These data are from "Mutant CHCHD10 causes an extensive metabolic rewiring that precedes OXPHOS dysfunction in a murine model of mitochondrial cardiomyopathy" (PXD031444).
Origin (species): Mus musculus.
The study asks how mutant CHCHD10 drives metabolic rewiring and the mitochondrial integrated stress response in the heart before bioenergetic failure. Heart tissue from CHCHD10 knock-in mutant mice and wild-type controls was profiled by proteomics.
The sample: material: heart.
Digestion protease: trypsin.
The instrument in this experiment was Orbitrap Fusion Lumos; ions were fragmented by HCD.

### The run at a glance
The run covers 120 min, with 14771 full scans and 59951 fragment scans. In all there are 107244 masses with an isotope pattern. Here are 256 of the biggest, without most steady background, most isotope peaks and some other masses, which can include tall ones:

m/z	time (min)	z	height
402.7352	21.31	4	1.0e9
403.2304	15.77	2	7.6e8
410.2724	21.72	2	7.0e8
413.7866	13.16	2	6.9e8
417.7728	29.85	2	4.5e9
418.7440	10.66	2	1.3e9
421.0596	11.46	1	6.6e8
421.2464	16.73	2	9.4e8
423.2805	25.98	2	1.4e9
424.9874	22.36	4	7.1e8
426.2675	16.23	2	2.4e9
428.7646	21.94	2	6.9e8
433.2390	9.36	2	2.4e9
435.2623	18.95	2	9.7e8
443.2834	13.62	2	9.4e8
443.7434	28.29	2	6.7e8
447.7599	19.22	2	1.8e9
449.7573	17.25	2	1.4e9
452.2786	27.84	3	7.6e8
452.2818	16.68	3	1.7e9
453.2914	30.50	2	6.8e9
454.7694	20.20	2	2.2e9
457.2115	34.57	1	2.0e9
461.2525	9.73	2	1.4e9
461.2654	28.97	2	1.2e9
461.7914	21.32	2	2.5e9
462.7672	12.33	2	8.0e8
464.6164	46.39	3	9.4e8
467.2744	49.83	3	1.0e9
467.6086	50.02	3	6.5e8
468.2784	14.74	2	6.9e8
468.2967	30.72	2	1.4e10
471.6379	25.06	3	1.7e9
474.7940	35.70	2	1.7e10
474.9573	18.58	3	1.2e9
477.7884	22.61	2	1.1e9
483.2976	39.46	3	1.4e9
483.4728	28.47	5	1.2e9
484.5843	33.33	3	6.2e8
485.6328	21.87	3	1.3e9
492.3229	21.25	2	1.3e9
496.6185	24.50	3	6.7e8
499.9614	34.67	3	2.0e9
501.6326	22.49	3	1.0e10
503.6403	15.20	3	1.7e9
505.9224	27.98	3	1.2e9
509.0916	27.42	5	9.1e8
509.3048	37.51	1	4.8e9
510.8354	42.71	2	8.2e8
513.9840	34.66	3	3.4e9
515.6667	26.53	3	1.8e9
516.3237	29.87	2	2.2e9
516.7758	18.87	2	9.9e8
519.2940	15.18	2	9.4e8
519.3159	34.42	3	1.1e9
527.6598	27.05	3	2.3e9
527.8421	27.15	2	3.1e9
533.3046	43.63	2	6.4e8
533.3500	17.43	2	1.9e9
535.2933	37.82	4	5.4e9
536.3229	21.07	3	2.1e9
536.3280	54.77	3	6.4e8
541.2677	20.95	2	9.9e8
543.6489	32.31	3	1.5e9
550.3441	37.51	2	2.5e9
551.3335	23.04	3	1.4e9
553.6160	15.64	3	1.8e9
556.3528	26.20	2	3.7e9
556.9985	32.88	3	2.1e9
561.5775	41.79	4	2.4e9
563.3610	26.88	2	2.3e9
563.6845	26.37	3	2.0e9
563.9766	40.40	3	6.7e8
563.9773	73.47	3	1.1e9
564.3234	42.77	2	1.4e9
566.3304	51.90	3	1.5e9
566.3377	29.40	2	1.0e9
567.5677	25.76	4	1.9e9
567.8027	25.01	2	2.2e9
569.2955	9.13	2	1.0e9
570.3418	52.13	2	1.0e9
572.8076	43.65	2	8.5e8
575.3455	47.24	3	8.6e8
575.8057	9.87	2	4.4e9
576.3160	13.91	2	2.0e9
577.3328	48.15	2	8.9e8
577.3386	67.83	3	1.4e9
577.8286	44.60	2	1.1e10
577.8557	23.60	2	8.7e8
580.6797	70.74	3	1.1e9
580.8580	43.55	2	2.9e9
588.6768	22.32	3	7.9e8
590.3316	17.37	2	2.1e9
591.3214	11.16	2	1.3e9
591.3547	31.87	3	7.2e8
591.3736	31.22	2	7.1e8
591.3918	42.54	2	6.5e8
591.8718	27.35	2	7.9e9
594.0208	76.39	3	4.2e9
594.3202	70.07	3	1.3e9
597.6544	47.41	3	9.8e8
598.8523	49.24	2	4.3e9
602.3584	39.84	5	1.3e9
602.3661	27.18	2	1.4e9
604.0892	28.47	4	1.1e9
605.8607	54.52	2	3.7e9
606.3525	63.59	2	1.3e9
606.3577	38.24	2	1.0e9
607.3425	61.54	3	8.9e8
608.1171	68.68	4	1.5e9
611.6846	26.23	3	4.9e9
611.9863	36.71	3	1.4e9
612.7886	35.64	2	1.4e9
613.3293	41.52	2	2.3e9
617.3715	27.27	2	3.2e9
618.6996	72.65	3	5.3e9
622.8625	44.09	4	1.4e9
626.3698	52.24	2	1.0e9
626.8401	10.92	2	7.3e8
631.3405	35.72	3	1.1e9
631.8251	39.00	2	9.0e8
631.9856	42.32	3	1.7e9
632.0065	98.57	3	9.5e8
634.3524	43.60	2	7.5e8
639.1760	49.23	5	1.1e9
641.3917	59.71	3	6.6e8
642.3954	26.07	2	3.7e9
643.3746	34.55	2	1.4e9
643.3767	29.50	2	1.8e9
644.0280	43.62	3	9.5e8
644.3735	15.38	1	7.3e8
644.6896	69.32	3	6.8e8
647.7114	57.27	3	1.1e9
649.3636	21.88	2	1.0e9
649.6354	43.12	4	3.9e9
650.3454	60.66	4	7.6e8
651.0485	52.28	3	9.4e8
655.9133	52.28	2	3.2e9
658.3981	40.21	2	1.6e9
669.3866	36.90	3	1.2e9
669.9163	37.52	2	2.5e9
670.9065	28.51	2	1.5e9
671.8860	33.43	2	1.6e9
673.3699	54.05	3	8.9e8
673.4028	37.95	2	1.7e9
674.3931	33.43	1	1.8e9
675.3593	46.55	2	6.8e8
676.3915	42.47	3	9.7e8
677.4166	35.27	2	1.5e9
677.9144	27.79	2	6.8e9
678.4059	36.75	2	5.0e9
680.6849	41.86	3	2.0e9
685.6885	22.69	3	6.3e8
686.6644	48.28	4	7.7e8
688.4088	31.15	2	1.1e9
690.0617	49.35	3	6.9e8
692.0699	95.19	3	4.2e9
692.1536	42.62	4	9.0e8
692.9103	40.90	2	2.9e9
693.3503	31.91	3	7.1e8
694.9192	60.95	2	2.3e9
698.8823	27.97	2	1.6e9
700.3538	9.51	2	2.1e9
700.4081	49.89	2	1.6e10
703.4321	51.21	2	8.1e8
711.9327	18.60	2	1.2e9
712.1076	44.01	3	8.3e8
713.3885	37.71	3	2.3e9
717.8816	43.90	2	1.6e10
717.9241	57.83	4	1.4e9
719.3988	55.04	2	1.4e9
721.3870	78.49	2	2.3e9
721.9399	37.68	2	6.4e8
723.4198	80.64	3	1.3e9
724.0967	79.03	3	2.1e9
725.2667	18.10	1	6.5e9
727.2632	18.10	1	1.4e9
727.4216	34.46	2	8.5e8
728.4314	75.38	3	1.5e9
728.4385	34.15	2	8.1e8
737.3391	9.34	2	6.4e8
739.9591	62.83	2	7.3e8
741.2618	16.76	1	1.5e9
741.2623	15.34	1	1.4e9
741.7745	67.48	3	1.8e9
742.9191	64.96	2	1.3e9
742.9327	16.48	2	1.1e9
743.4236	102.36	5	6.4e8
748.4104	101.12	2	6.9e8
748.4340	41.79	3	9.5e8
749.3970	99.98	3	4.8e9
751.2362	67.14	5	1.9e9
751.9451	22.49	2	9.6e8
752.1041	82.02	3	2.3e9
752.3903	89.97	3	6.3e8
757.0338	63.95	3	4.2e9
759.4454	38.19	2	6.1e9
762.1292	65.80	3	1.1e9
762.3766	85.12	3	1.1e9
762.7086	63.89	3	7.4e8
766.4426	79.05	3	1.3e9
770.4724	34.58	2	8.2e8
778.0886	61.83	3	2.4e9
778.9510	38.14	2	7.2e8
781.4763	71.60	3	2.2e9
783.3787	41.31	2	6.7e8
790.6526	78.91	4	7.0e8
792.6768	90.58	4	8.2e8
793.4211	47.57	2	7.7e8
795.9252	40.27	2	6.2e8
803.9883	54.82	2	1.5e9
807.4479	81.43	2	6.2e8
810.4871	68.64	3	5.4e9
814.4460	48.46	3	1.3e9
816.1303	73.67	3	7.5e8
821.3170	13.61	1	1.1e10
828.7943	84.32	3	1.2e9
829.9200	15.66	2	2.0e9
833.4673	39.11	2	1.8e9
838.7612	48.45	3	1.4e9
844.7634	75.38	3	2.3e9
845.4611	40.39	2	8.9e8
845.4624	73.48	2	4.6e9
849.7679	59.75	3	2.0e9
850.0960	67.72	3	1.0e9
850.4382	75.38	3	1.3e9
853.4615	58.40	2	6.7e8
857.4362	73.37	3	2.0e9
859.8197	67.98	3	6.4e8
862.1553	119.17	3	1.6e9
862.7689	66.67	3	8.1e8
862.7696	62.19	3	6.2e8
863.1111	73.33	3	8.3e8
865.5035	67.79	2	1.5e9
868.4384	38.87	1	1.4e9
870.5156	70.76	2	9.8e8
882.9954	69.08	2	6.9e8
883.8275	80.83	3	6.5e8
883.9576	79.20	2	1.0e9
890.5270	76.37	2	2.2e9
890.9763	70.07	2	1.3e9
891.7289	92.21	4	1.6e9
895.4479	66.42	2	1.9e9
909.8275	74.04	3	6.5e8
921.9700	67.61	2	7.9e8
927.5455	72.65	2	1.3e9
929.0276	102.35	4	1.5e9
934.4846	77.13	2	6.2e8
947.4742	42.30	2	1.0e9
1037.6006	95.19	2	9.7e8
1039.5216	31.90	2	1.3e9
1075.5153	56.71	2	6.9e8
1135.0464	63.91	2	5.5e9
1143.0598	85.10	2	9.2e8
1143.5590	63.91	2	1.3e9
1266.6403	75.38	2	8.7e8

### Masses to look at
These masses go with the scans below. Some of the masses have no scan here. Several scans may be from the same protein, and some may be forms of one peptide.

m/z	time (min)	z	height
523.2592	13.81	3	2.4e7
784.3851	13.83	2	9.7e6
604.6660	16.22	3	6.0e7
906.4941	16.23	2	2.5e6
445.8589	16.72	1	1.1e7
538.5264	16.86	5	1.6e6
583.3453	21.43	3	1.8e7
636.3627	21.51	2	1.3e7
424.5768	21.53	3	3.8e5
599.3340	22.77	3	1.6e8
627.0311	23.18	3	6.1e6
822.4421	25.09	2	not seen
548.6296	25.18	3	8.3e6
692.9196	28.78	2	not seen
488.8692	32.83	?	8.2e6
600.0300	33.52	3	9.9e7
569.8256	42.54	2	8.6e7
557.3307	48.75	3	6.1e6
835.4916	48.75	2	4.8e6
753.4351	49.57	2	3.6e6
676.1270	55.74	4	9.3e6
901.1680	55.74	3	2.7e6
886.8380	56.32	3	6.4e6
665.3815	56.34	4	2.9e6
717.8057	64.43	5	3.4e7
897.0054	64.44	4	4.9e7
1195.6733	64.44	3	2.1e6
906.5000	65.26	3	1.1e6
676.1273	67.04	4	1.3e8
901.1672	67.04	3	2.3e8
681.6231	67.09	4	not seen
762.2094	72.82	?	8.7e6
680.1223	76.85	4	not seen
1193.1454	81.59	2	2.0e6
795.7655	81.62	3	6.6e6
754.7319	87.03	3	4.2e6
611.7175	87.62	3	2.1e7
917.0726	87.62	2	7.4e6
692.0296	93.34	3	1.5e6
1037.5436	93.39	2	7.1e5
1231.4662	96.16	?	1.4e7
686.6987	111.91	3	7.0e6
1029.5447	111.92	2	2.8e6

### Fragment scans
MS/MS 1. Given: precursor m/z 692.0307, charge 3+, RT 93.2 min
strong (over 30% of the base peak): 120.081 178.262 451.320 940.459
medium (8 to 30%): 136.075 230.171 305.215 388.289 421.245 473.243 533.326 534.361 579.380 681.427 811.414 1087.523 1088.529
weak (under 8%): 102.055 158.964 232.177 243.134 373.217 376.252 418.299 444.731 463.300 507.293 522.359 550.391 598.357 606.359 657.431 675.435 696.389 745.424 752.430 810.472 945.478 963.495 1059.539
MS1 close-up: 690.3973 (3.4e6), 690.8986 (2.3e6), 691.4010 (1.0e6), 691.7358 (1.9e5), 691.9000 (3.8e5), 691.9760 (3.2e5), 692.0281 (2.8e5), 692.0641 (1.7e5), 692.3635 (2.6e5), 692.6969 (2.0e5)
Possible sequences:
1. [TMTpro]-IDYDEFLEFM[Oxidation]K[TMTpro], 0.99
Interpreted peaks:
451.320: y1
598.357: y2
745.424: y3
373.217: y3^2+
418.299: b1
533.326: b2
696.389: b3
811.414: b4
940.459: b5
1087.523: b6
534.361: y2-CH4SO
681.427: y3-CH4SO
810.472: y4-CH4SO
1059.539: a6
243.134: LE internal
102.055: imm. E
120.081: imm. F
136.075: imm. Y
305.215: whole tag
1088.529: b6 M+1

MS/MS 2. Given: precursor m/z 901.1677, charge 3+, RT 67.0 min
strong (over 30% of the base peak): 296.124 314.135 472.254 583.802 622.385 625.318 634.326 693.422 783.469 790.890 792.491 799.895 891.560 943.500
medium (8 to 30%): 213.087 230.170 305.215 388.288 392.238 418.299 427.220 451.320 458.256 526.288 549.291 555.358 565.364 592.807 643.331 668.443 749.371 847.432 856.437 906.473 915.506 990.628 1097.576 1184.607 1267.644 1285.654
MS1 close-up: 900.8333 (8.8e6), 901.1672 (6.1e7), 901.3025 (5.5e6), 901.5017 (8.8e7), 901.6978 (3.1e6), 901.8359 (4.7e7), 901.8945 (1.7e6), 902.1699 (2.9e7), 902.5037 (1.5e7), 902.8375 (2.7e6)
Possible sequences:
1. [TMTpro]-IHLDC[Carbamidomethyl]PGSTPDTIVVVAGNK[TMTpro], 0.99
Interpreted peaks:
451.320: y1
565.364: y2
622.385: y3
693.422: y4
792.491: y5
891.560: y6
990.628: y7
418.299: b1
555.358: b2
668.443: b3
783.469: b4
392.238: b4^2+
943.500: b5
472.254: b5^2+
1097.576: b7
549.291: b7^2+
1184.607: b8
592.807: b8^2+
1285.654: b9
643.331: b9^2+
749.371: b11^2+
799.895: b12^2+
856.437: b13^2+
583.802: b8-H2O^2+
1267.644: b9-H2O
634.326: b9-H2O^2+
790.890: b12-H2O^2+
847.432: b13-H2O^2+
915.506: a5
213.087: PD internal
296.124: TPD-H2O internal
314.135: TPD internal
427.220: PDTI internal
526.288: PDTIV internal
305.215: whole tag

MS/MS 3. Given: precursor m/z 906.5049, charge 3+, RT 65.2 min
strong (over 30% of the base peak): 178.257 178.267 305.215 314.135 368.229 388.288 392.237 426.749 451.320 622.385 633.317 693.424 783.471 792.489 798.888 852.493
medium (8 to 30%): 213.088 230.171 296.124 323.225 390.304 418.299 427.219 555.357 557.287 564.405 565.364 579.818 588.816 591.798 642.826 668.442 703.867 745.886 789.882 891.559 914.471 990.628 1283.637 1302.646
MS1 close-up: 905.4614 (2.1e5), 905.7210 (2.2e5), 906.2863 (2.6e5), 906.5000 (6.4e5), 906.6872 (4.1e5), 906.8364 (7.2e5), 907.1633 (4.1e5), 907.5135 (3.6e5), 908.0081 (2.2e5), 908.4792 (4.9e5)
Possible sequences:
1. [TMTpro]-IHLDC[Carbamidomethyl]P[Oxidation]GSTPDTIVVVAGNK[TMTpro], 0.40
Interpreted peaks:
451.320: y1
565.364: y2
622.385: y3
693.424: y4
792.489: y5
891.559: y6
990.628: y7
418.299: b1
555.357: b2
668.442: b3
783.471: b4
392.237: b4^2+
557.287: b7^2+
591.798: b8-H2O^2+
1283.637: b9-H2O
798.888: b12-H2O^2+
390.304: a1
213.088: PD internal
296.124: TPD-H2O internal
314.135: TPD internal
427.219: PDTI internal
305.215: whole tag

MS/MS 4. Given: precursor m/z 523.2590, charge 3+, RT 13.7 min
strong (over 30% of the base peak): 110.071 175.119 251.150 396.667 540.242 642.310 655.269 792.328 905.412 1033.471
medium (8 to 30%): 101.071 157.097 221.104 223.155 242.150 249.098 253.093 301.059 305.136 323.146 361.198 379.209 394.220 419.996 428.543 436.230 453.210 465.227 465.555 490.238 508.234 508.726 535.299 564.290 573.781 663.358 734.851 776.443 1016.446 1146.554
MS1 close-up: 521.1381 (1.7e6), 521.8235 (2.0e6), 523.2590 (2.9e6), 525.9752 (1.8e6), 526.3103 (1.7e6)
Possible sequences:
1. VGQHLQLHDSYDR, 0.99
Interpreted peaks:
175.119: y1
453.210: y3
540.242: y4
655.269: y5
792.328: y6
396.667: y6^2+
905.412: y7
1033.471: y8
1146.554: y9
573.781: y9^2+
642.310: y10^2+
428.543: y10^3+
734.851: y12^2+
490.238: y12^3+
157.097: b2
535.299: b5
663.358: b6
776.443: b7
1016.446: y8-NH3
508.234: y8-H2O^2+
508.726: y8-NH3^2+
223.155: HL-CO internal
242.150: LQ internal
251.150: HL internal
253.093: HD internal
323.146: GQH internal
379.209: QHL internal
436.230: GQHL internal
101.071: imm. Q
110.071: imm. H

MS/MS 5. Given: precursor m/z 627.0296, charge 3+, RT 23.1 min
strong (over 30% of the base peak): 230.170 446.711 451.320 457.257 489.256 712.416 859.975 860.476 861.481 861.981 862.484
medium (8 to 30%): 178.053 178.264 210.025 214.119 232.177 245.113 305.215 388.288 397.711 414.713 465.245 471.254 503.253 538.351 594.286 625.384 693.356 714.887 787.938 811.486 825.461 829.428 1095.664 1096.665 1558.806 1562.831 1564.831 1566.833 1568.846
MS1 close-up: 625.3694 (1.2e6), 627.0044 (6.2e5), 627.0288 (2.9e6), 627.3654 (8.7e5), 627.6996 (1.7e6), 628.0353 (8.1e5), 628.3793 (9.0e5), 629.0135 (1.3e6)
Possible sequences:
1. [TMTpro]-C[Carbamidomethyl]EVSTK[TMTpro]DK[TMTpro], 0.90
Interpreted peaks:
451.320: y1
465.245: b1
594.286: b2
693.356: b3
714.887: b7^2+
305.215: whole tag

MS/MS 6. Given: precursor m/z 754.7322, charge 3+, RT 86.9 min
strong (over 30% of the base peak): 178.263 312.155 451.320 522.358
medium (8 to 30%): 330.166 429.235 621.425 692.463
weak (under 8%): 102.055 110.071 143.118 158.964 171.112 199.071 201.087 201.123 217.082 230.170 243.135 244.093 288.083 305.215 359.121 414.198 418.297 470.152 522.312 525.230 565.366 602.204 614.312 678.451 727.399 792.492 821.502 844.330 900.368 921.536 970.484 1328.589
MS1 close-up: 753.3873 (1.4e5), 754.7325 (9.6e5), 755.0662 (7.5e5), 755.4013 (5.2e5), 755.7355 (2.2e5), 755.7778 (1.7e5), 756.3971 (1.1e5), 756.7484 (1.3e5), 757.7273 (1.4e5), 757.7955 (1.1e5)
Possible sequences:
1. DTLVQGLNEAGDDLEAVAK[TMTpro], 0.99
Interpreted peaks:
451.320: y1
522.358: y2
621.425: y3
692.463: y4
821.502: y5
217.082: b2
330.166: b3
429.235: b4
614.312: b6
727.399: b7
970.484: b9
1328.589: b13
199.071: b2-H2O
312.155: b3-H2O
143.118: GL-CO internal
171.112: GL internal
201.087: EA internal
243.135: LE internal
244.093: NE internal
288.083: GDD internal
359.121: AGDD internal
414.198: GLNE internal
102.055: imm. E
305.215: whole tag

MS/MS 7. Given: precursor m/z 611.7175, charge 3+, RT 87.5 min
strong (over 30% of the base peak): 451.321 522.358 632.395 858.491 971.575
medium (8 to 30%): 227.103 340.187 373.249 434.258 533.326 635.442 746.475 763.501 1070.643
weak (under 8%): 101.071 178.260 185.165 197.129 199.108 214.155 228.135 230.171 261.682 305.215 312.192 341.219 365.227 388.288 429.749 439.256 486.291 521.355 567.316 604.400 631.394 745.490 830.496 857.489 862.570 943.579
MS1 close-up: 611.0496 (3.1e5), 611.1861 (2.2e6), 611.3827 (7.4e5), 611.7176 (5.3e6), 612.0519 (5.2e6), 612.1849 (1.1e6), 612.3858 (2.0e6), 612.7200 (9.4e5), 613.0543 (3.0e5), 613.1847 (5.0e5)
Possible sequences:
1. [TMTpro]-EVVPELVQLAK[TMTpro], 0.99
Interpreted peaks:
451.321: y1
522.358: y2
261.682: y2^2+
635.442: y3
763.501: y4
862.570: y5
434.258: b1
533.326: b2
632.395: b3
858.491: b5
971.575: b6
1070.643: b7
745.490: y4-H2O
746.475: y4-NH3
604.400: a3
830.496: a5
943.579: a6
197.129: VP internal
199.108: PE-CO internal
227.103: PE internal
228.135: VQ internal
340.187: PEL internal
341.219: LVQ internal
439.256: VPEL internal
567.316: PELVQ internal
101.071: imm. Q
305.215: whole tag

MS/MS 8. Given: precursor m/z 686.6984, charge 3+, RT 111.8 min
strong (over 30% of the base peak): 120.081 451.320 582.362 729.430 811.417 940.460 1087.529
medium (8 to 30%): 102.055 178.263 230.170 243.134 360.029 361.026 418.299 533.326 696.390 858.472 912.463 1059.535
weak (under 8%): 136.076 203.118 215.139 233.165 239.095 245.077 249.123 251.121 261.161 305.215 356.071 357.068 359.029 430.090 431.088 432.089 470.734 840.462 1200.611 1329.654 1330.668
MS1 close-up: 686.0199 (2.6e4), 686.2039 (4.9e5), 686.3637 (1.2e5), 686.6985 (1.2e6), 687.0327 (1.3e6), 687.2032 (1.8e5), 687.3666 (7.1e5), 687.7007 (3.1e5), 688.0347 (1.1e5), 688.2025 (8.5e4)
Relative to scan 1, the neutral mass is about 16.00 Da lighter. The peaks in common include that scan's b1, b2, b3, b4, b5, b6 and y1. Moved by the same mass: that scan's y2 to 582.362, y3 to 729.430.
Possible sequences:
1. [TMTpro]-IDYDEFLEFMK[TMTpro], 0.99
Interpreted peaks:
451.320: y1
582.362: y2
729.430: y3
858.472: y4
418.299: b1
533.326: b2
696.390: b3
811.417: b4
940.460: b5
1087.529: b6
1200.611: b7
1329.654: b8
840.462: y4-H2O
912.463: a5
1059.535: a6
215.139: LE-CO internal
233.165: FL-CO internal
243.134: LE internal
245.077: DE internal
261.161: FL internal
102.055: imm. E
120.081: imm. F
136.076: imm. Y
305.215: whole tag
1330.668: b8 M+1

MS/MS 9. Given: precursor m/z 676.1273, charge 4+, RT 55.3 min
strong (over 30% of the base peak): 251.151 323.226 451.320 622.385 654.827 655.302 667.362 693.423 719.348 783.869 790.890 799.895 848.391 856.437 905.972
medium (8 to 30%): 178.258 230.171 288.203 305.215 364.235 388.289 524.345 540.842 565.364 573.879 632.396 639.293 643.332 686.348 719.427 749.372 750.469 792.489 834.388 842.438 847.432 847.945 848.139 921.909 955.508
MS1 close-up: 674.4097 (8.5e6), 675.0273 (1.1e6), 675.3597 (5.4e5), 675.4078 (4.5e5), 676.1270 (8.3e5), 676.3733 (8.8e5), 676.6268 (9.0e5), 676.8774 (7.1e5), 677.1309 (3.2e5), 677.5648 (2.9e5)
The same neutral mass as scan 2, at another charge, but 12 min earlier. Recurring here: that scan's b11^2+, b12^2+, b13^2+, y1, y2, y3, y4 and y5.
Possible sequences:
1. [TMTpro]-IHLDC[Carbamidomethyl]PGSTPDTIVVVAGNK[TMTpro], 0.99
Interpreted peaks:
451.320: y1
565.364: y2
622.385: y3
693.423: y4
792.489: y5
643.332: b9^2+
749.372: b11^2+
799.895: b12^2+
856.437: b13^2+
905.972: b14^2+
955.508: b15^2+
790.890: b12-H2O^2+
847.432: b13-H2O^2+
251.151: HL internal
305.215: whole tag

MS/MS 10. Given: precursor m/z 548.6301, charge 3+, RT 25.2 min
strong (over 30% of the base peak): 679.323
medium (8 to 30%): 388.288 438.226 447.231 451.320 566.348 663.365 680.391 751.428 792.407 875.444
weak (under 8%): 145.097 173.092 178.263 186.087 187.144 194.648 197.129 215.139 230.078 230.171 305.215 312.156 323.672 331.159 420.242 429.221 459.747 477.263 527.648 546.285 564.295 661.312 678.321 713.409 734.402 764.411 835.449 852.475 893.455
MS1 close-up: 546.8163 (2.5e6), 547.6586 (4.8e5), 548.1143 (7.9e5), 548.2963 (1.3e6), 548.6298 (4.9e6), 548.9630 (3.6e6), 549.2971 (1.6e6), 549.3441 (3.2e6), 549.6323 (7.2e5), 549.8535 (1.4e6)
Possible sequences:
1. [TMTpro]-DGSDITANDK[TMTpro], 0.99
Interpreted peaks:
451.320: y1
566.348: y2
680.391: y3
751.428: y4
852.475: y5
420.242: b1
477.263: b2
564.295: b3
679.323: b4
792.407: b5
893.455: b6
663.365: y3-NH3
734.402: y4-NH3
835.449: y5-NH3
546.285: b3-H2O
661.312: b4-H2O
875.444: b6-H2O
764.411: a5
145.097: TA-CO internal
173.092: TA internal
186.087: AN internal
187.144: IT-CO internal
197.129: IT-H2O internal
215.139: IT internal
230.078: ND internal
305.215: whole tag

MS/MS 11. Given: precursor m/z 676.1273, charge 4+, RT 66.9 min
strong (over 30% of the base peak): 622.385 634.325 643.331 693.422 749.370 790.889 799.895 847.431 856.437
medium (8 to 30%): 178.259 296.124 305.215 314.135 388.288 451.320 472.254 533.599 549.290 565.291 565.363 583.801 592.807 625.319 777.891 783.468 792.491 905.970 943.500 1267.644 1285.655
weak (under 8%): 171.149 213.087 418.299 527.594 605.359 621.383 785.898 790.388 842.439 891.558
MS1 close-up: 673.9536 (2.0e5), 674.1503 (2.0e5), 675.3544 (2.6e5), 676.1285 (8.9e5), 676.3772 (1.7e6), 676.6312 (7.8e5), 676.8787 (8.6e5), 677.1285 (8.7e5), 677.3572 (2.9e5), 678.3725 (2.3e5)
The same precursor as scan 9, but 12 min later. Shared peaks include scan 9's b12^2+, b13^2+, b14^2+, y1, y2, y3, y4 and y5.
Possible sequences:
1. [TMTpro]-IHLDC[Carbamidomethyl]PGSTPDTIVVVAGNK[TMTpro], 0.99
Interpreted peaks:
451.320: y1
565.363: y2
622.385: y3
693.422: y4
792.491: y5
891.558: y6
418.299: b1
783.468: b4
943.500: b5
472.254: b5^2+
549.290: b7^2+
592.807: b8^2+
1285.655: b9
643.331: b9^2+
749.370: b11^2+
799.895: b12^2+
856.437: b13^2+
905.970: b14^2+
605.359: y3-NH3
583.801: b8-H2O^2+
1267.644: b9-H2O
634.325: b9-H2O^2+
790.889: b12-H2O^2+
847.431: b13-H2O^2+
213.087: PD internal
296.124: TPD-H2O internal
314.135: TPD internal
305.215: whole tag

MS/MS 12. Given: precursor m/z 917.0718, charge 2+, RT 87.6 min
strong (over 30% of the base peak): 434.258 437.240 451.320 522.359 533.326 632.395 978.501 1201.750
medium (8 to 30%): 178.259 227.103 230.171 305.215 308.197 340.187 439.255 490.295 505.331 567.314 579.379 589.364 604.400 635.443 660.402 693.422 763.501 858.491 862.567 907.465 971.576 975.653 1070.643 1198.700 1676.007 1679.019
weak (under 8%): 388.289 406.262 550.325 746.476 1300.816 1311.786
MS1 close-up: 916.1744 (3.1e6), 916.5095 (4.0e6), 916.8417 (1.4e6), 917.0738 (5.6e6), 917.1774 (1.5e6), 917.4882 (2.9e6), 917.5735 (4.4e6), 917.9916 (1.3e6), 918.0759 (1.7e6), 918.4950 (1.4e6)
Same neutral mass as scan 7, in a different charge state and at about the same time. The peaks in common include scan 7's b5, b6, b7, y1, y2, y3, y4 and y5.
Possible sequences:
1. [TMTpro]-EVVPELVQLAK[TMTpro], 0.99
Interpreted peaks:
451.320: y1
522.359: y2
635.443: y3
763.501: y4
862.567: y5
975.653: y6
1201.750: y8
1300.816: y9
434.258: b1
533.326: b2
632.395: b3
858.491: b5
971.576: b6
1070.643: b7
1198.700: b8
1311.786: b9
746.476: y4-NH3
406.262: a1
505.331: a2
604.400: a3
227.103: PE internal
340.187: PEL internal
439.255: VPEL internal
567.314: PELVQ internal
305.215: whole tag
Probable second peptide in the scan: [TMTpro]-GQVASC[Carbamidomethyl]APPLEILNGEINGAK[TMTpro], charge 3, m/z 916.17; its peaks: b2 490.295, y3 579.379, b3 589.364, b4 660.402, y4 693.422, b6 907.465, b7 978.501

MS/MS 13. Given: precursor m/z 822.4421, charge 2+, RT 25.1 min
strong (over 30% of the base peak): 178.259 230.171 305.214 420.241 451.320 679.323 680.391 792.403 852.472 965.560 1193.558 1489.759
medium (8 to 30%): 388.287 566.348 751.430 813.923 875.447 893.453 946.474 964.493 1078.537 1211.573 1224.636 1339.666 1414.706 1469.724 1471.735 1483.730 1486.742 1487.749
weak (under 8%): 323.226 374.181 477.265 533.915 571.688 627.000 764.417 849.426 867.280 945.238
Same neutral mass as scan 10, at another charge and at about the same time. Recurring here: that scan's b4, b5, b6, y1, y2, y3, y4 and y5.
Possible sequences:
1. [TMTpro]-DGSDITANDK[TMTpro], 0.99
Interpreted peaks:
451.320: y1
566.348: y2
680.391: y3
751.430: y4
852.472: y5
965.560: y6
1224.636: y9
420.241: b1
477.265: b2
679.323: b4
792.403: b5
893.453: b6
964.493: b7
1078.537: b8
1193.558: b9
875.447: b6-H2O
946.474: b7-H2O
764.417: a5
813.923: p-NH3^2+
305.214: whole tag

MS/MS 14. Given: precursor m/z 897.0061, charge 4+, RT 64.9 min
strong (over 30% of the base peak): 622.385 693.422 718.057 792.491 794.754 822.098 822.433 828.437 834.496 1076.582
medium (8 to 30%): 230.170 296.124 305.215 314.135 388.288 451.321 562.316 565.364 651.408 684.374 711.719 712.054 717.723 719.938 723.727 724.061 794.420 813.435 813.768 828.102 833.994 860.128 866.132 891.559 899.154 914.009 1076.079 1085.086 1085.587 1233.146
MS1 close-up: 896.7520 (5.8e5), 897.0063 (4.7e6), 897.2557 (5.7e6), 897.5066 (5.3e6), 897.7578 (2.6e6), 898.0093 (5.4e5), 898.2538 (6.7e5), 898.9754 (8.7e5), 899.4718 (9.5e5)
Compared with scan 2, the neutral mass is about 883.51 Da heavier. The peaks in common include scan 2's y1, y2, y3, y4, y5 and y6. Moved by the same mass, divided by the ion's charge: that scan's b4^2+ to 833.994 (b9^2+ here), b5^2+ to 914.009 (b10^2+ here), b9^2+ to 1085.086 (b14^2+ here).
Possible sequences:
1. [TMTpro]-QEPPK[TMTpro]IHLDC[Carbamidomethyl]PGSTPDTIVVVAGNK[TMTpro], 0.99
Interpreted peaks:
451.321: y1
565.364: y2
622.385: y3
693.422: y4
792.491: y5
891.559: y6
562.316: b2
651.408: b6^2+
719.938: b7^2+
833.994: b9^2+
914.009: b10^2+
1085.086: b14^2+
723.727: b14^3+
794.420: b16^3+
828.102: b17^3+
1076.079: b14-H2O^2+
1076.582: b14-NH3^2+
1233.146: b17-NH3^2+
296.124: TPD-H2O internal
314.135: TPD internal
305.215: whole tag
724.061: b14^3+ M+1
794.754: b16^3+ M+1
828.437: b17^3+ M+1
834.496: b9^2+ M+1
1085.587: b14^2+ M+1

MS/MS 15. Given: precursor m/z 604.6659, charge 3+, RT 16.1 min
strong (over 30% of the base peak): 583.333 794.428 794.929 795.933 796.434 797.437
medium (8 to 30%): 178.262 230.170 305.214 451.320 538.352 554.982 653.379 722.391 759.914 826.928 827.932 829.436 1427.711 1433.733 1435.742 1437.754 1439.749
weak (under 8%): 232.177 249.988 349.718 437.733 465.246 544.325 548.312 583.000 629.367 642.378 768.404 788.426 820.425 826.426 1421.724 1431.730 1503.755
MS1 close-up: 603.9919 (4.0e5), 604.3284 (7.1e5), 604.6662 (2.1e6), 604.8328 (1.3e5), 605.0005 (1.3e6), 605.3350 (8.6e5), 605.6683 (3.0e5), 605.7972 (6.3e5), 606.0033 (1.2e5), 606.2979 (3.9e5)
Possible sequences:
1. [TMTpro]-C[Carbamidomethyl]M[Oxidation]K[TMTpro]DDSK[TMTpro], 0.90
Interpreted peaks:
451.320: y1
538.352: y2
653.379: y3
768.404: y4
465.246: b1
583.333: p-CH4SO^3+
305.214: whole tag

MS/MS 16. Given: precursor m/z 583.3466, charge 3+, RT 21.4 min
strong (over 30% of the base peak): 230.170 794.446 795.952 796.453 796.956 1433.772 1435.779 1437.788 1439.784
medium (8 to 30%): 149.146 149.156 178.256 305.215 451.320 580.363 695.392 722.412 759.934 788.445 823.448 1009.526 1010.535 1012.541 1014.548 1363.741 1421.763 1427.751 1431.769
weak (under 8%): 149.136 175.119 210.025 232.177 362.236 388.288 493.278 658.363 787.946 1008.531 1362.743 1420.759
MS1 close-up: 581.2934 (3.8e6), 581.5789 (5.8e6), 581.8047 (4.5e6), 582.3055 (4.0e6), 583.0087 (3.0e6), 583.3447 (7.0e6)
Possible sequences:
1. [TMTpro]-GMK[TMTpro]QDEK[TMTpro], 0.90
Interpreted peaks:
451.320: y1
580.363: y2
695.392: y3
823.448: y4
362.236: b1
493.278: b2
305.215: whole tag

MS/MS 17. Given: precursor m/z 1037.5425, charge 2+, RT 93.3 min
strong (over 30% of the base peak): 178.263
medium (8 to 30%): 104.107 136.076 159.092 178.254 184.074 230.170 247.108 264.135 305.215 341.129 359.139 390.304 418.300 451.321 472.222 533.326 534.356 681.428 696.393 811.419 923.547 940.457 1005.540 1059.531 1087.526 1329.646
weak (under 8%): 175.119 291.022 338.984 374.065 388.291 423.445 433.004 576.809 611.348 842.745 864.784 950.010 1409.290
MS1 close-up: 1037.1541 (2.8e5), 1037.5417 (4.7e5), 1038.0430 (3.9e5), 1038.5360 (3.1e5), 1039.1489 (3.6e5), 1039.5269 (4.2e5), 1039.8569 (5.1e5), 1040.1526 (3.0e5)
Same neutral mass as scan 1, in a different charge state and at about the same time. The peaks in common include scan 1's b1, b2, b3, b4, b5, b6 and y1.
Possible sequences:
1. [TMTpro]-IDYDEFLEFM[Oxidation]K[TMTpro], 0.99
Interpreted peaks:
451.321: y1
418.300: b1
533.326: b2
696.393: b3
811.419: b4
940.457: b5
1087.526: b6
1329.646: b8
534.356: y2-CH4SO
681.428: y3-CH4SO
390.304: a1
1059.531: a6
1005.540: p-CH4SO^2+
136.076: imm. Y
305.215: whole tag

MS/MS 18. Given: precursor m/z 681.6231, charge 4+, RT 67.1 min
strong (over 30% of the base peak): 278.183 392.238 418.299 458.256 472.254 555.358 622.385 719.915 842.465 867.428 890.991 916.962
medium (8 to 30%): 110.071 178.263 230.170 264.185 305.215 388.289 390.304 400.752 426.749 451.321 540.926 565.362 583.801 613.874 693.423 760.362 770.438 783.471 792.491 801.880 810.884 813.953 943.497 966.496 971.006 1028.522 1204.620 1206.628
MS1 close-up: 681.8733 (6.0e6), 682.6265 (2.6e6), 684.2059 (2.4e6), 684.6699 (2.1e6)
Compared with scan 2, the neutral mass is about 21.98 Da heavier. The peaks in common include scan 2's b4^2+, b5, b5^2+, y1, y2, y3, y4 and y5. Shifted by that mass, divided by the ion's charge: that scan's b11^2+ to 760.362, b12^2+ to 810.884, b13^2+ to 867.428.
Possible sequences:
1. [TMTpro]-IHLDC[Carbamidomethyl]PGSTPDTIVVVAGNK[TMTpro], carrying a sodium ion in place of a proton (+21.982 Da) at an undetermined site, 0.90
Interpreted peaks:
451.321: y1
565.362: y2
622.385: y3
693.423: y4
792.491: y5
719.915: y11^2+
770.438: y12^2+
813.953: y13^2+
842.465: y14^2+
890.991: y15^2+
971.006: y16^2+
1028.522: y17^2+
418.299: b1
555.358: b2
278.183: b2^2+
783.471: b4
392.238: b4^2+
943.497: b5
472.254: b5^2+
760.362: b11^2+
810.884: b12^2+
867.428: b13^2+
916.962: b14^2+
966.496: b15^2+
583.801: b8-H2O^2+
801.880: b12-H2O^2+
390.304: a1
110.071: imm. H
305.215: whole tag

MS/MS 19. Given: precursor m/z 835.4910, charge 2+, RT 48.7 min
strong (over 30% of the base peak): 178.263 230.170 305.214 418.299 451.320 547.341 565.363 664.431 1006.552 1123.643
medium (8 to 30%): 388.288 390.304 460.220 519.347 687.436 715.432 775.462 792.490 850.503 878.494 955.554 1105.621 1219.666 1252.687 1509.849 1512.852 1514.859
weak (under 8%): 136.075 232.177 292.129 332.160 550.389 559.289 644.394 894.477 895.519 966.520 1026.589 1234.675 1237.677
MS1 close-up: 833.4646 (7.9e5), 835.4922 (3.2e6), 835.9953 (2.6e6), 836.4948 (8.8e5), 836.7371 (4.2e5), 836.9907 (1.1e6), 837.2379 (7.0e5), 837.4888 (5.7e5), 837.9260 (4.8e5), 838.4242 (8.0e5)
Possible sequences:
1. [TMTpro]-LEPAYQVNK[TMTpro], 0.99
Interpreted peaks:
451.320: y1
565.363: y2
664.431: y3
792.490: y4
955.554: y5
1026.589: y6
1123.643: y7
1252.687: y8
418.299: b1
547.341: b2
644.394: b3
715.432: b4
878.494: b5
1006.552: b6
1105.621: b7
1219.666: b8
775.462: y4-NH3
1234.675: y8-H2O
390.304: a1
519.347: a2
687.436: a4
850.503: a5
292.129: YQ internal
332.160: PAY internal
460.220: PAYQ internal
559.289: PAYQV internal
136.075: imm. Y
305.214: whole tag

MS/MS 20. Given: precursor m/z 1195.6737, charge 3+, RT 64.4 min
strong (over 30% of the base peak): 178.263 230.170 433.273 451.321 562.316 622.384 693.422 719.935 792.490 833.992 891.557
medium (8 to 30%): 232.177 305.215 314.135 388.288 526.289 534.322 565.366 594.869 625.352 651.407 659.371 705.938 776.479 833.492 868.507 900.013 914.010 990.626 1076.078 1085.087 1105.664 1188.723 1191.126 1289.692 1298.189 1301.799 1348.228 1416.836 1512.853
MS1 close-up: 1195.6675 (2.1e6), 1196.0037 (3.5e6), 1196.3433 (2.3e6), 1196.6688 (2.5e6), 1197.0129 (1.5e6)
The same neutral mass as scan 14, at another charge and at about the same time. The peaks in common include that scan's b10^2+, b14^2+, y1, y2, y3, y4, y5 and y6.
Possible sequences:
1. [TMTpro]-QEPPK[TMTpro]IHLDC[Carbamidomethyl]PGSTPDTIVVVAGNK[TMTpro], 0.99
Interpreted peaks:
451.321: y1
565.366: y2
622.384: y3
693.422: y4
792.490: y5
891.557: y6
990.626: y7
1416.836: y11
433.273: b1
562.316: b2
659.371: b3
1188.723: b5
594.869: b5^2+
1301.799: b6
651.407: b6^2+
719.935: b7^2+
776.479: b8^2+
833.992: b9^2+
914.010: b10^2+
1085.087: b14^2+
1191.126: b16^2+
1298.189: b18^2+
1076.078: b14-H2O^2+
534.322: a2
314.135: TPD internal
526.289: PDTIV internal
625.352: PDTIVV internal
305.215: whole tag

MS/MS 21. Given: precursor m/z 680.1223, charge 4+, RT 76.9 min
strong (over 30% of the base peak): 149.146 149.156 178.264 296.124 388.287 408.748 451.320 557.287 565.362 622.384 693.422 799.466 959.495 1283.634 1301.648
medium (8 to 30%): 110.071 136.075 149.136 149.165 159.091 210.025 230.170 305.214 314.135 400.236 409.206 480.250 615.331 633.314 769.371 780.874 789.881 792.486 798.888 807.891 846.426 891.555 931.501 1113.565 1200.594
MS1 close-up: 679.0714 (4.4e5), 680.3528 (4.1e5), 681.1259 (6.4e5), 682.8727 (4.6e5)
Possible sequences:
1. [TMTpro]-IH[Oxidation]LDC[Carbamidomethyl]PGSTPDTIVVVAGNK[TMTpro], 0.35
Interpreted peaks:
451.320: y1
565.362: y2
622.384: y3
693.422: y4
792.486: y5
891.555: y6
799.466: b4
400.236: b4^2+
959.495: b5
480.250: b5^2+
1113.565: b7
557.287: b7^2+
1200.594: b8
1301.648: b9
807.891: b12^2+
1283.634: b9-H2O
798.888: b12-H2O^2+
931.501: a5
296.124: TPD-H2O internal
314.135: TPD internal
110.071: imm. H
305.214: whole tag

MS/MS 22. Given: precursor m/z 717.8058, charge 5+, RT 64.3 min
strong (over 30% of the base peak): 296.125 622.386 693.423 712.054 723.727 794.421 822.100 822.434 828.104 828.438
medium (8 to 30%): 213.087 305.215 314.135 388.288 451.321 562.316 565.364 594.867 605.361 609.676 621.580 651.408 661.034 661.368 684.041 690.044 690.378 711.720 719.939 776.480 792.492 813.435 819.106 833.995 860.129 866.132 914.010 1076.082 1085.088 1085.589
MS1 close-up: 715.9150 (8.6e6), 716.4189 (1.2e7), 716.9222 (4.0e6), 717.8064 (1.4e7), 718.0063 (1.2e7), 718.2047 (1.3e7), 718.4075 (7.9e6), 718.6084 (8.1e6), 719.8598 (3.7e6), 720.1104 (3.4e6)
The same neutral mass as scan 14, in a different charge state. Shared peaks include scan 14's b14^3+, b16^3+, b17^3+, y1, y2, y3, y4 and y5.
Possible sequences:
1. [TMTpro]-QEPPK[TMTpro]IHLDC[Carbamidomethyl]PGSTPDTIVVVAGNK[TMTpro], 0.99
Interpreted peaks:
451.321: y1
565.364: y2
622.386: y3
693.423: y4
792.492: y5
562.316: b2
594.867: b5^2+
651.408: b6^2+
719.939: b7^2+
776.480: b8^2+
833.995: b9^2+
914.010: b10^2+
609.676: b10^3+
661.034: b12^3+
690.044: b13^3+
1085.088: b14^2+
723.727: b14^3+
794.421: b16^3+
828.104: b17^3+
605.361: y3-NH3
1076.082: b14-H2O^2+
213.087: PD internal
296.125: TPD-H2O internal
314.135: TPD internal
305.215: whole tag
661.368: b12^3+ M+1
690.378: b13^3+ M+1
828.438: b17^3+ M+1
1085.589: b14^2+ M+1

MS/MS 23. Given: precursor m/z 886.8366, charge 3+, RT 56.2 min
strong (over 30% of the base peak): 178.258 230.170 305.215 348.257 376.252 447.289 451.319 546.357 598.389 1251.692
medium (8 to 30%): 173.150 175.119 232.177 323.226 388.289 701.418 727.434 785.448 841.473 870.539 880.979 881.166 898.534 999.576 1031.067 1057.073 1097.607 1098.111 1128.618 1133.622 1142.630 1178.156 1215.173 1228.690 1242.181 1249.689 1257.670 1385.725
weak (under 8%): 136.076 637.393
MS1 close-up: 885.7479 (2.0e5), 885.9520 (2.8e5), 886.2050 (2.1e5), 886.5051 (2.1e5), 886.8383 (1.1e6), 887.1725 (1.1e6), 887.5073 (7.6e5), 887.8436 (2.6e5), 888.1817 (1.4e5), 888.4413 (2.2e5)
Possible sequences:
1. [TMTpro]-AAVE[Dehydrated]QLTEEQK[TMTpro]NEFK[TMTpro], 0.90
Interpreted peaks:
451.319: y1
598.389: y2
727.434: y3
841.473: y4
637.393: y5^2+
701.418: y6^2+
880.979: y9^2+
1057.073: y12^2+
376.252: b1
447.289: b2
546.357: b3
785.448: b5
898.534: b6
999.576: b7
1128.618: b8
1257.670: b9
1385.725: b10
1031.067: b13^2+
1097.607: y13-H2O^2+
1133.622: y14-NH3^2+
348.257: a1
870.539: a6
881.166: p-NH3^3+
305.215: whole tag
1098.111: y13-H2O^2+ M+1

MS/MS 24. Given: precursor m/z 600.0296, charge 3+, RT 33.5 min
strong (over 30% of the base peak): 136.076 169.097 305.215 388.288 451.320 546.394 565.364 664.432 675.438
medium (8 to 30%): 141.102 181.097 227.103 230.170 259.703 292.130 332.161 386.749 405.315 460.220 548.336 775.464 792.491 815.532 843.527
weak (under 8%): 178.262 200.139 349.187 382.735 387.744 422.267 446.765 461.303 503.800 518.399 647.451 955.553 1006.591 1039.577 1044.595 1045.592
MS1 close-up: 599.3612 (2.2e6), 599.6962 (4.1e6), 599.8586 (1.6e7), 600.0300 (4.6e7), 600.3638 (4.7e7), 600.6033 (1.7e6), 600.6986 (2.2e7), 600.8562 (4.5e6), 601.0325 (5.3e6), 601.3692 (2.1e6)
Relative to scan 19, this peptide measures about 128.10 Da heavier. Recurring here: scan 19's y1, y2, y3, y4 and y5. Moved by the same mass: scan 19's b1 to 546.394 (b2 here), b2 to 675.438 (b3 here), b4 to 843.527 (b5 here), b5 to 1006.591 (b6 here).
Possible sequences:
1. K[TMTpro]LEPAYQVNK[TMTpro], 0.90
2. [TMTpro]-KLEPAYQVNK[TMTpro], 0.05
Localization is not certain.
Interpreted peaks for the first candidate:
451.320: y1
565.364: y2
664.432: y3
792.491: y4
955.553: y5
546.394: b2
675.438: b3
386.749: b4^2+
843.527: b5
422.267: b5^2+
1006.591: b6
503.800: b6^2+
548.336: y2-NH3
775.464: y4-NH3
405.315: a1
518.399: a2
815.532: a5
141.102: PA-CO internal
169.097: PA internal
227.103: EP internal
292.130: YQ internal
332.161: PAY internal
460.220: PAYQ internal
136.076: imm. Y
305.215: whole tag

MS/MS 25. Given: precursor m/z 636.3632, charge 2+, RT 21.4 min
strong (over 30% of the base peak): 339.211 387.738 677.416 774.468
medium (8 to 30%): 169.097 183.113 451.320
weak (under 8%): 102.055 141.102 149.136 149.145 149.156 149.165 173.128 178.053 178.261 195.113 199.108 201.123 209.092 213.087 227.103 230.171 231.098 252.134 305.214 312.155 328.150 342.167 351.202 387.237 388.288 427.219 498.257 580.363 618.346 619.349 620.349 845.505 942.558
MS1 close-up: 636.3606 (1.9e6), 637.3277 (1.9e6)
Possible sequences:
1. VTEPAPPEK[TMTpro], 0.99
Interpreted peaks:
451.320: y1
580.363: y2
677.416: y3
774.468: y4
387.738: y4^2+
845.505: y5
942.558: y6
201.123: b2
427.219: b4
498.257: b5
183.113: b2-H2O
312.155: b3-H2O
173.128: a2
141.102: PA-CO internal
169.097: PA internal
195.113: PP internal
199.108: EP-CO internal
209.092: EP-H2O internal
213.087: TE-H2O internal
227.103: EP internal
231.098: TE internal
328.150: TEP internal
102.055: imm. E
305.214: whole tag

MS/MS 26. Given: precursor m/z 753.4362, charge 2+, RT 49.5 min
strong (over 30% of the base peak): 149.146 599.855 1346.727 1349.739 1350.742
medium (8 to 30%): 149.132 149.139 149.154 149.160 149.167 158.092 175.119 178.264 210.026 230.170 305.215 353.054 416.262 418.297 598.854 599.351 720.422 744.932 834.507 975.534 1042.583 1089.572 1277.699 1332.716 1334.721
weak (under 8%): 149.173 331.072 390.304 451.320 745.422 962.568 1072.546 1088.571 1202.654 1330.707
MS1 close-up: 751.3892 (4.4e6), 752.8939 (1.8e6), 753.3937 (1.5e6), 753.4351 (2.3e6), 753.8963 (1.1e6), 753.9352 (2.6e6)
Possible sequences:
1. [TMTpro]-LNTSIQEQLR, 0.90
Interpreted peaks:
175.119: y1
416.262: y3
1088.571: y9
418.297: b1
720.422: b4
158.092: y1-NH3
390.304: a1
305.215: whole tag

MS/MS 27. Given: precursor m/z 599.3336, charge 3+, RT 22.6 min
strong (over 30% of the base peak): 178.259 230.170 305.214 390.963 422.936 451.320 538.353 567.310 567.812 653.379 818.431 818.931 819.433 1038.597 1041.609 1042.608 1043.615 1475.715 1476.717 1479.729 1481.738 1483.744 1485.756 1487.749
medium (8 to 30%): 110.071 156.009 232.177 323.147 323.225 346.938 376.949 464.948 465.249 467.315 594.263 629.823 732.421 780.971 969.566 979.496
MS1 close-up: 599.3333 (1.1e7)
Relative to scan 15, the neutral mass is about 16.00 Da lighter. Recurring here: scan 15's b1, y1, y2 and y3.
Possible sequences:
1. [TMTpro]-C[Carbamidomethyl]MK[TMTpro]DDSK[TMTpro], 0.90
Interpreted peaks:
451.320: y1
538.353: y2
653.379: y3
465.249: b1
629.823: b5^2+
305.214: whole tag

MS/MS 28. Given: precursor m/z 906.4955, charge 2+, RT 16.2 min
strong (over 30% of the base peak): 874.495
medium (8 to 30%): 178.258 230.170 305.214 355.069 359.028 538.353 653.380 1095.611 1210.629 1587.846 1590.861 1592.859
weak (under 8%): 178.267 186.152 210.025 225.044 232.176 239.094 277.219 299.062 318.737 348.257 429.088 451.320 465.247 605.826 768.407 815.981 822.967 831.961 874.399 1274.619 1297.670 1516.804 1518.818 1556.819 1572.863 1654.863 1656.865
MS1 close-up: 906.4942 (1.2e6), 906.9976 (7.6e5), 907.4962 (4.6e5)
The same neutral mass as scan 15, in a different charge state and at about the same time. Recurring here: that scan's b1, y1, y2, y3 and y4.
Possible sequences:
1. [TMTpro]-C[Carbamidomethyl]M[Oxidation]K[TMTpro]DDSK[TMTpro], 0.90
Interpreted peaks:
451.320: y1
538.353: y2
653.380: y3
768.407: y4
465.247: b1
1095.611: b4-CH4SO
1297.670: b6-CH4SO
874.495: p-CH4SO^2+
305.214: whole tag

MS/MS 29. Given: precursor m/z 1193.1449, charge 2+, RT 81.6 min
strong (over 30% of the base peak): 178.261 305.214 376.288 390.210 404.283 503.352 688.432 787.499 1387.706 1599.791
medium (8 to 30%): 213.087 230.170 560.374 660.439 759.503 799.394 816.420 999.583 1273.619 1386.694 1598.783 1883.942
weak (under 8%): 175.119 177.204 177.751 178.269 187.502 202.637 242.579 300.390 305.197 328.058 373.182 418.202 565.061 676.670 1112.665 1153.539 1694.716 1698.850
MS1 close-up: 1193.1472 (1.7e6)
Possible sequences:
1. [TMTpro]-VVGQVPDLPSC[Carbamidomethyl]LPLTDNTR, 0.99
Interpreted peaks:
175.119: y1
390.210: y3
816.420: y7
1273.619: y11
1386.694: y12
1598.783: y14
404.283: b1
503.352: b2
560.374: b3
688.432: b4
787.499: b5
999.583: b7
1112.665: b8
373.182: y3-NH3
799.394: y7-NH3
376.288: a1
660.439: a4
759.503: a5
213.087: PD internal
305.214: whole tag
1387.706: y12 M+1

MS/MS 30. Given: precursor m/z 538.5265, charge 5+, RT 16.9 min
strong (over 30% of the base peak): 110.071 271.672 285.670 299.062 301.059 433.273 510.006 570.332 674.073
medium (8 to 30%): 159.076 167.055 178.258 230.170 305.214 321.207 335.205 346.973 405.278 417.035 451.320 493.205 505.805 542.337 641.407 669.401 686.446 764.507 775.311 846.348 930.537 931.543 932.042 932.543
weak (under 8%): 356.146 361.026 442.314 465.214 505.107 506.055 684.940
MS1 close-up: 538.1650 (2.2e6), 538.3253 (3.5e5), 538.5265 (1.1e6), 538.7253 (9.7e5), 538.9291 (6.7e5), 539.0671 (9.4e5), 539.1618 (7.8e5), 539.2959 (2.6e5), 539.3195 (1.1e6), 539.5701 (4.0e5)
Possible sequences:
1. [TMTpro]-QHVPEEHPK[TMTpro]DK[TMTpro]K[TMTpro], 0.99
Interpreted peaks:
451.320: y1
442.314: y2^2+
764.507: y5^2+
510.006: y5^3+
674.073: y9^3+
433.273: b1
570.332: b2
285.670: b2^2+
669.401: b3
335.205: b3^2+
405.278: a1
542.337: a2
641.407: a3
356.146: PEE internal
493.205: PEEH internal
110.071: imm. H
305.214: whole tag

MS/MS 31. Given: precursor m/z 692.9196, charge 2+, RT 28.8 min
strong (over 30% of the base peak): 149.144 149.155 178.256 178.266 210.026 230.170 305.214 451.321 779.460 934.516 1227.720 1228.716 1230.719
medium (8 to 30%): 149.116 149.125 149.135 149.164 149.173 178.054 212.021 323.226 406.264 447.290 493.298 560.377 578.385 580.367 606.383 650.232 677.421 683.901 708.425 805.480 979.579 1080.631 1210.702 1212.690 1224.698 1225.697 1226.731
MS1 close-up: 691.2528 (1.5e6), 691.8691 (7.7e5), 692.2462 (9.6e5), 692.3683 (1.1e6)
Possible sequences:
1. [TMTpro]-TSLAQEK[TMTpro], 0.99
Interpreted peaks:
451.321: y1
580.367: y2
708.425: y3
779.460: y4
979.579: y6
406.264: b1
493.298: b2
606.383: b3
677.421: b4
805.480: b5
934.516: b6
578.385: a3
305.214: whole tag

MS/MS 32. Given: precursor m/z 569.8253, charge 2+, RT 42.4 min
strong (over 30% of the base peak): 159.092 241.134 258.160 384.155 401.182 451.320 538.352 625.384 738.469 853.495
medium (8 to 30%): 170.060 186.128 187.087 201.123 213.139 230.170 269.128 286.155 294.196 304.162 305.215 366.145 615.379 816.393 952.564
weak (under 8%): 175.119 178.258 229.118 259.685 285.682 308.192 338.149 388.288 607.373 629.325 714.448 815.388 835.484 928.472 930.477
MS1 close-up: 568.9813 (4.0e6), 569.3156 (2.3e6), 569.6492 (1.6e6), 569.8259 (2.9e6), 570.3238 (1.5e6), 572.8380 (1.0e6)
Possible sequences:
1. WVDLSSK[TMTpro], 0.99
Interpreted peaks:
451.320: y1
538.352: y2
625.384: y3
738.469: y4
853.495: y5
952.564: y6
286.155: b2
401.182: b3
607.373: y3-H2O
835.484: y5-H2O
258.160: a2
201.123: LS internal
229.118: DL internal
159.092: imm. W
305.215: whole tag

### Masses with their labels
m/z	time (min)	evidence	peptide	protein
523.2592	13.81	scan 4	VGQHLQLHDSYDR	Mybpc3
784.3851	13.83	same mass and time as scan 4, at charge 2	VGQHLQLHDSYDR	Mybpc3
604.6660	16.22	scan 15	[TMTpro]-C[Carbamidomethyl]M[Oxidation]K[TMTpro]DDSK[TMTpro]	Tnnc1
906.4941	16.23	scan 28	[TMTpro]-C[Carbamidomethyl]M[Oxidation]K[TMTpro]DDSK[TMTpro]	Tnnc1
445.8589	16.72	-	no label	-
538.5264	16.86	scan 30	[TMTpro]-QHVPEEHPK[TMTpro]DK[TMTpro]K[TMTpro]	Unc45b
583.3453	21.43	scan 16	[TMTpro]-GMK[TMTpro]QDEK[TMTpro]	Mybpc3
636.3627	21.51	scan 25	VTEPAPPEK[TMTpro]	Mybpc3
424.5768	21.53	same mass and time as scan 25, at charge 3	VTEPAPPEK[TMTpro]	Mybpc3
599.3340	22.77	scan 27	[TMTpro]-C[Carbamidomethyl]MK[TMTpro]DDSK[TMTpro]	Tnnc1
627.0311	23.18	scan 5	[TMTpro]-C[Carbamidomethyl]EVSTK[TMTpro]DK[TMTpro]	Mybpc3
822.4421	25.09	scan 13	[TMTpro]-DGSDITANDK[TMTpro]	Mybpc3
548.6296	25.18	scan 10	[TMTpro]-DGSDITANDK[TMTpro]	Mybpc3
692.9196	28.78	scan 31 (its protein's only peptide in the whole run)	[TMTpro]-TSLAQEK[TMTpro]	Enpep (rests on one peptide)
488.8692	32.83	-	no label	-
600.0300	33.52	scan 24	K[TMTpro]LEPAYQVNK[TMTpro] (site uncertain)	Mybpc3
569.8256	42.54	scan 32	WVDLSSK[TMTpro]	Mybpc3
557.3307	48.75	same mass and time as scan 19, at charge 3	[TMTpro]-LEPAYQVNK[TMTpro]	Mybpc3
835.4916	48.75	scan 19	[TMTpro]-LEPAYQVNK[TMTpro]	Mybpc3
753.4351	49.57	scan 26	[TMTpro]-LNTSIQEQLR	Unc45b
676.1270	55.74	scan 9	[TMTpro]-IHLDC[Carbamidomethyl]PGSTPDTIVVVAGNK[TMTpro]	a variant or close relative of Mybpc3
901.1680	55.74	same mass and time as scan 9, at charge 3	[TMTpro]-IHLDC[Carbamidomethyl]PGSTPDTIVVVAGNK[TMTpro]	a variant or close relative of Mybpc3
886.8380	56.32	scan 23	[TMTpro]-AAVE[Dehydrated]QLTEEQK[TMTpro]NEFK[TMTpro]	Tnnc1
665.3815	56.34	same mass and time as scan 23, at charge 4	[TMTpro]-AAVE[Dehydrated]QLTEEQK[TMTpro]NEFK[TMTpro]	Tnnc1
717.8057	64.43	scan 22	[TMTpro]-QEPPK[TMTpro]IHLDC[Carbamidomethyl]PGSTPDTIVVVAGNK[TMTpro]	a variant or close relative of Mybpc3
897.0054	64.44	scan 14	[TMTpro]-QEPPK[TMTpro]IHLDC[Carbamidomethyl]PGSTPDTIVVVAGNK[TMTpro]	a variant or close relative of Mybpc3
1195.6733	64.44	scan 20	[TMTpro]-QEPPK[TMTpro]IHLDC[Carbamidomethyl]PGSTPDTIVVVAGNK[TMTpro]	a variant or close relative of Mybpc3
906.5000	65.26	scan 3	[TMTpro]-IHLDC[Carbamidomethyl]P[Oxidation]GSTPDTIVVVAGNK[TMTpro] (only a guess)	a variant or close relative of Mybpc3, if the peptide is right
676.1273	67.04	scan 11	[TMTpro]-IHLDC[Carbamidomethyl]PGSTPDTIVVVAGNK[TMTpro]	a variant or close relative of Mybpc3
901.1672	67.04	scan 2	[TMTpro]-IHLDC[Carbamidomethyl]PGSTPDTIVVVAGNK[TMTpro]	a variant or close relative of Mybpc3
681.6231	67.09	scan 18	[TMTpro]-IHLDC[Carbamidomethyl]PGSTPDTIVVVAGNK[TMTpro] plus a sodium ion in place of a proton (+21.982 Da), site not determined	a variant or close relative of Mybpc3
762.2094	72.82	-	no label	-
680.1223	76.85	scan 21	[TMTpro]-IH[Oxidation]LDC[Carbamidomethyl]PGSTPDTIVVVAGNK[TMTpro] (only a guess)	a variant or close relative of Mybpc3, if the peptide is right
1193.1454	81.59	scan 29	[TMTpro]-VVGQVPDLPSC[Carbamidomethyl]LPLTDNTR	Unc45b
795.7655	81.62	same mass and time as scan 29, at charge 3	[TMTpro]-VVGQVPDLPSC[Carbamidomethyl]LPLTDNTR	Unc45b
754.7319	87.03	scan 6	DTLVQGLNEAGDDLEAVAK[TMTpro]	Bzw2
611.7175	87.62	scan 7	[TMTpro]-EVVPELVQLAK[TMTpro]	Unc45b
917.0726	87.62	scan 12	[TMTpro]-EVVPELVQLAK[TMTpro]	Unc45b
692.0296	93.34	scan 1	[TMTpro]-IDYDEFLEFM[Oxidation]K[TMTpro]	Tnnc1
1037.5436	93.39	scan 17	[TMTpro]-IDYDEFLEFM[Oxidation]K[TMTpro]	Tnnc1
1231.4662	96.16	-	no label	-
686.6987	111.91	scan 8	[TMTpro]-IDYDEFLEFMK[TMTpro]	Tnnc1
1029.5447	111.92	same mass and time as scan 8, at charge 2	[TMTpro]-IDYDEFLEFMK[TMTpro]	Tnnc1

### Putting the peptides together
- Scans 1, 8, 15, 17, 23, 27 and 28: 3 peptides of Troponin C, slow skeletal and cardiac muscles (Tnnc1, P19123). These scans cover residues 7-21, 84-90 and 148-158 of its 161 residues.
- Scans 2, 4, 5, 9, 10, 11, 13, 14, 16, 18, 19, 20, 22, 24, 25 and 32: 10 peptides of Myosin-binding protein C, cardiac-type (Mybpc3, O70468) or of its close relatives. Scans 3 and 21 may belong here too.
- Scans 7, 12, 26, 29 and 30: 4 peptides of Protein unc-45 homolog B (Unc45b, Q8CGY6). These scans cover residues 120-129, 334-352, 590-600 and 604-615 of its 931 residues.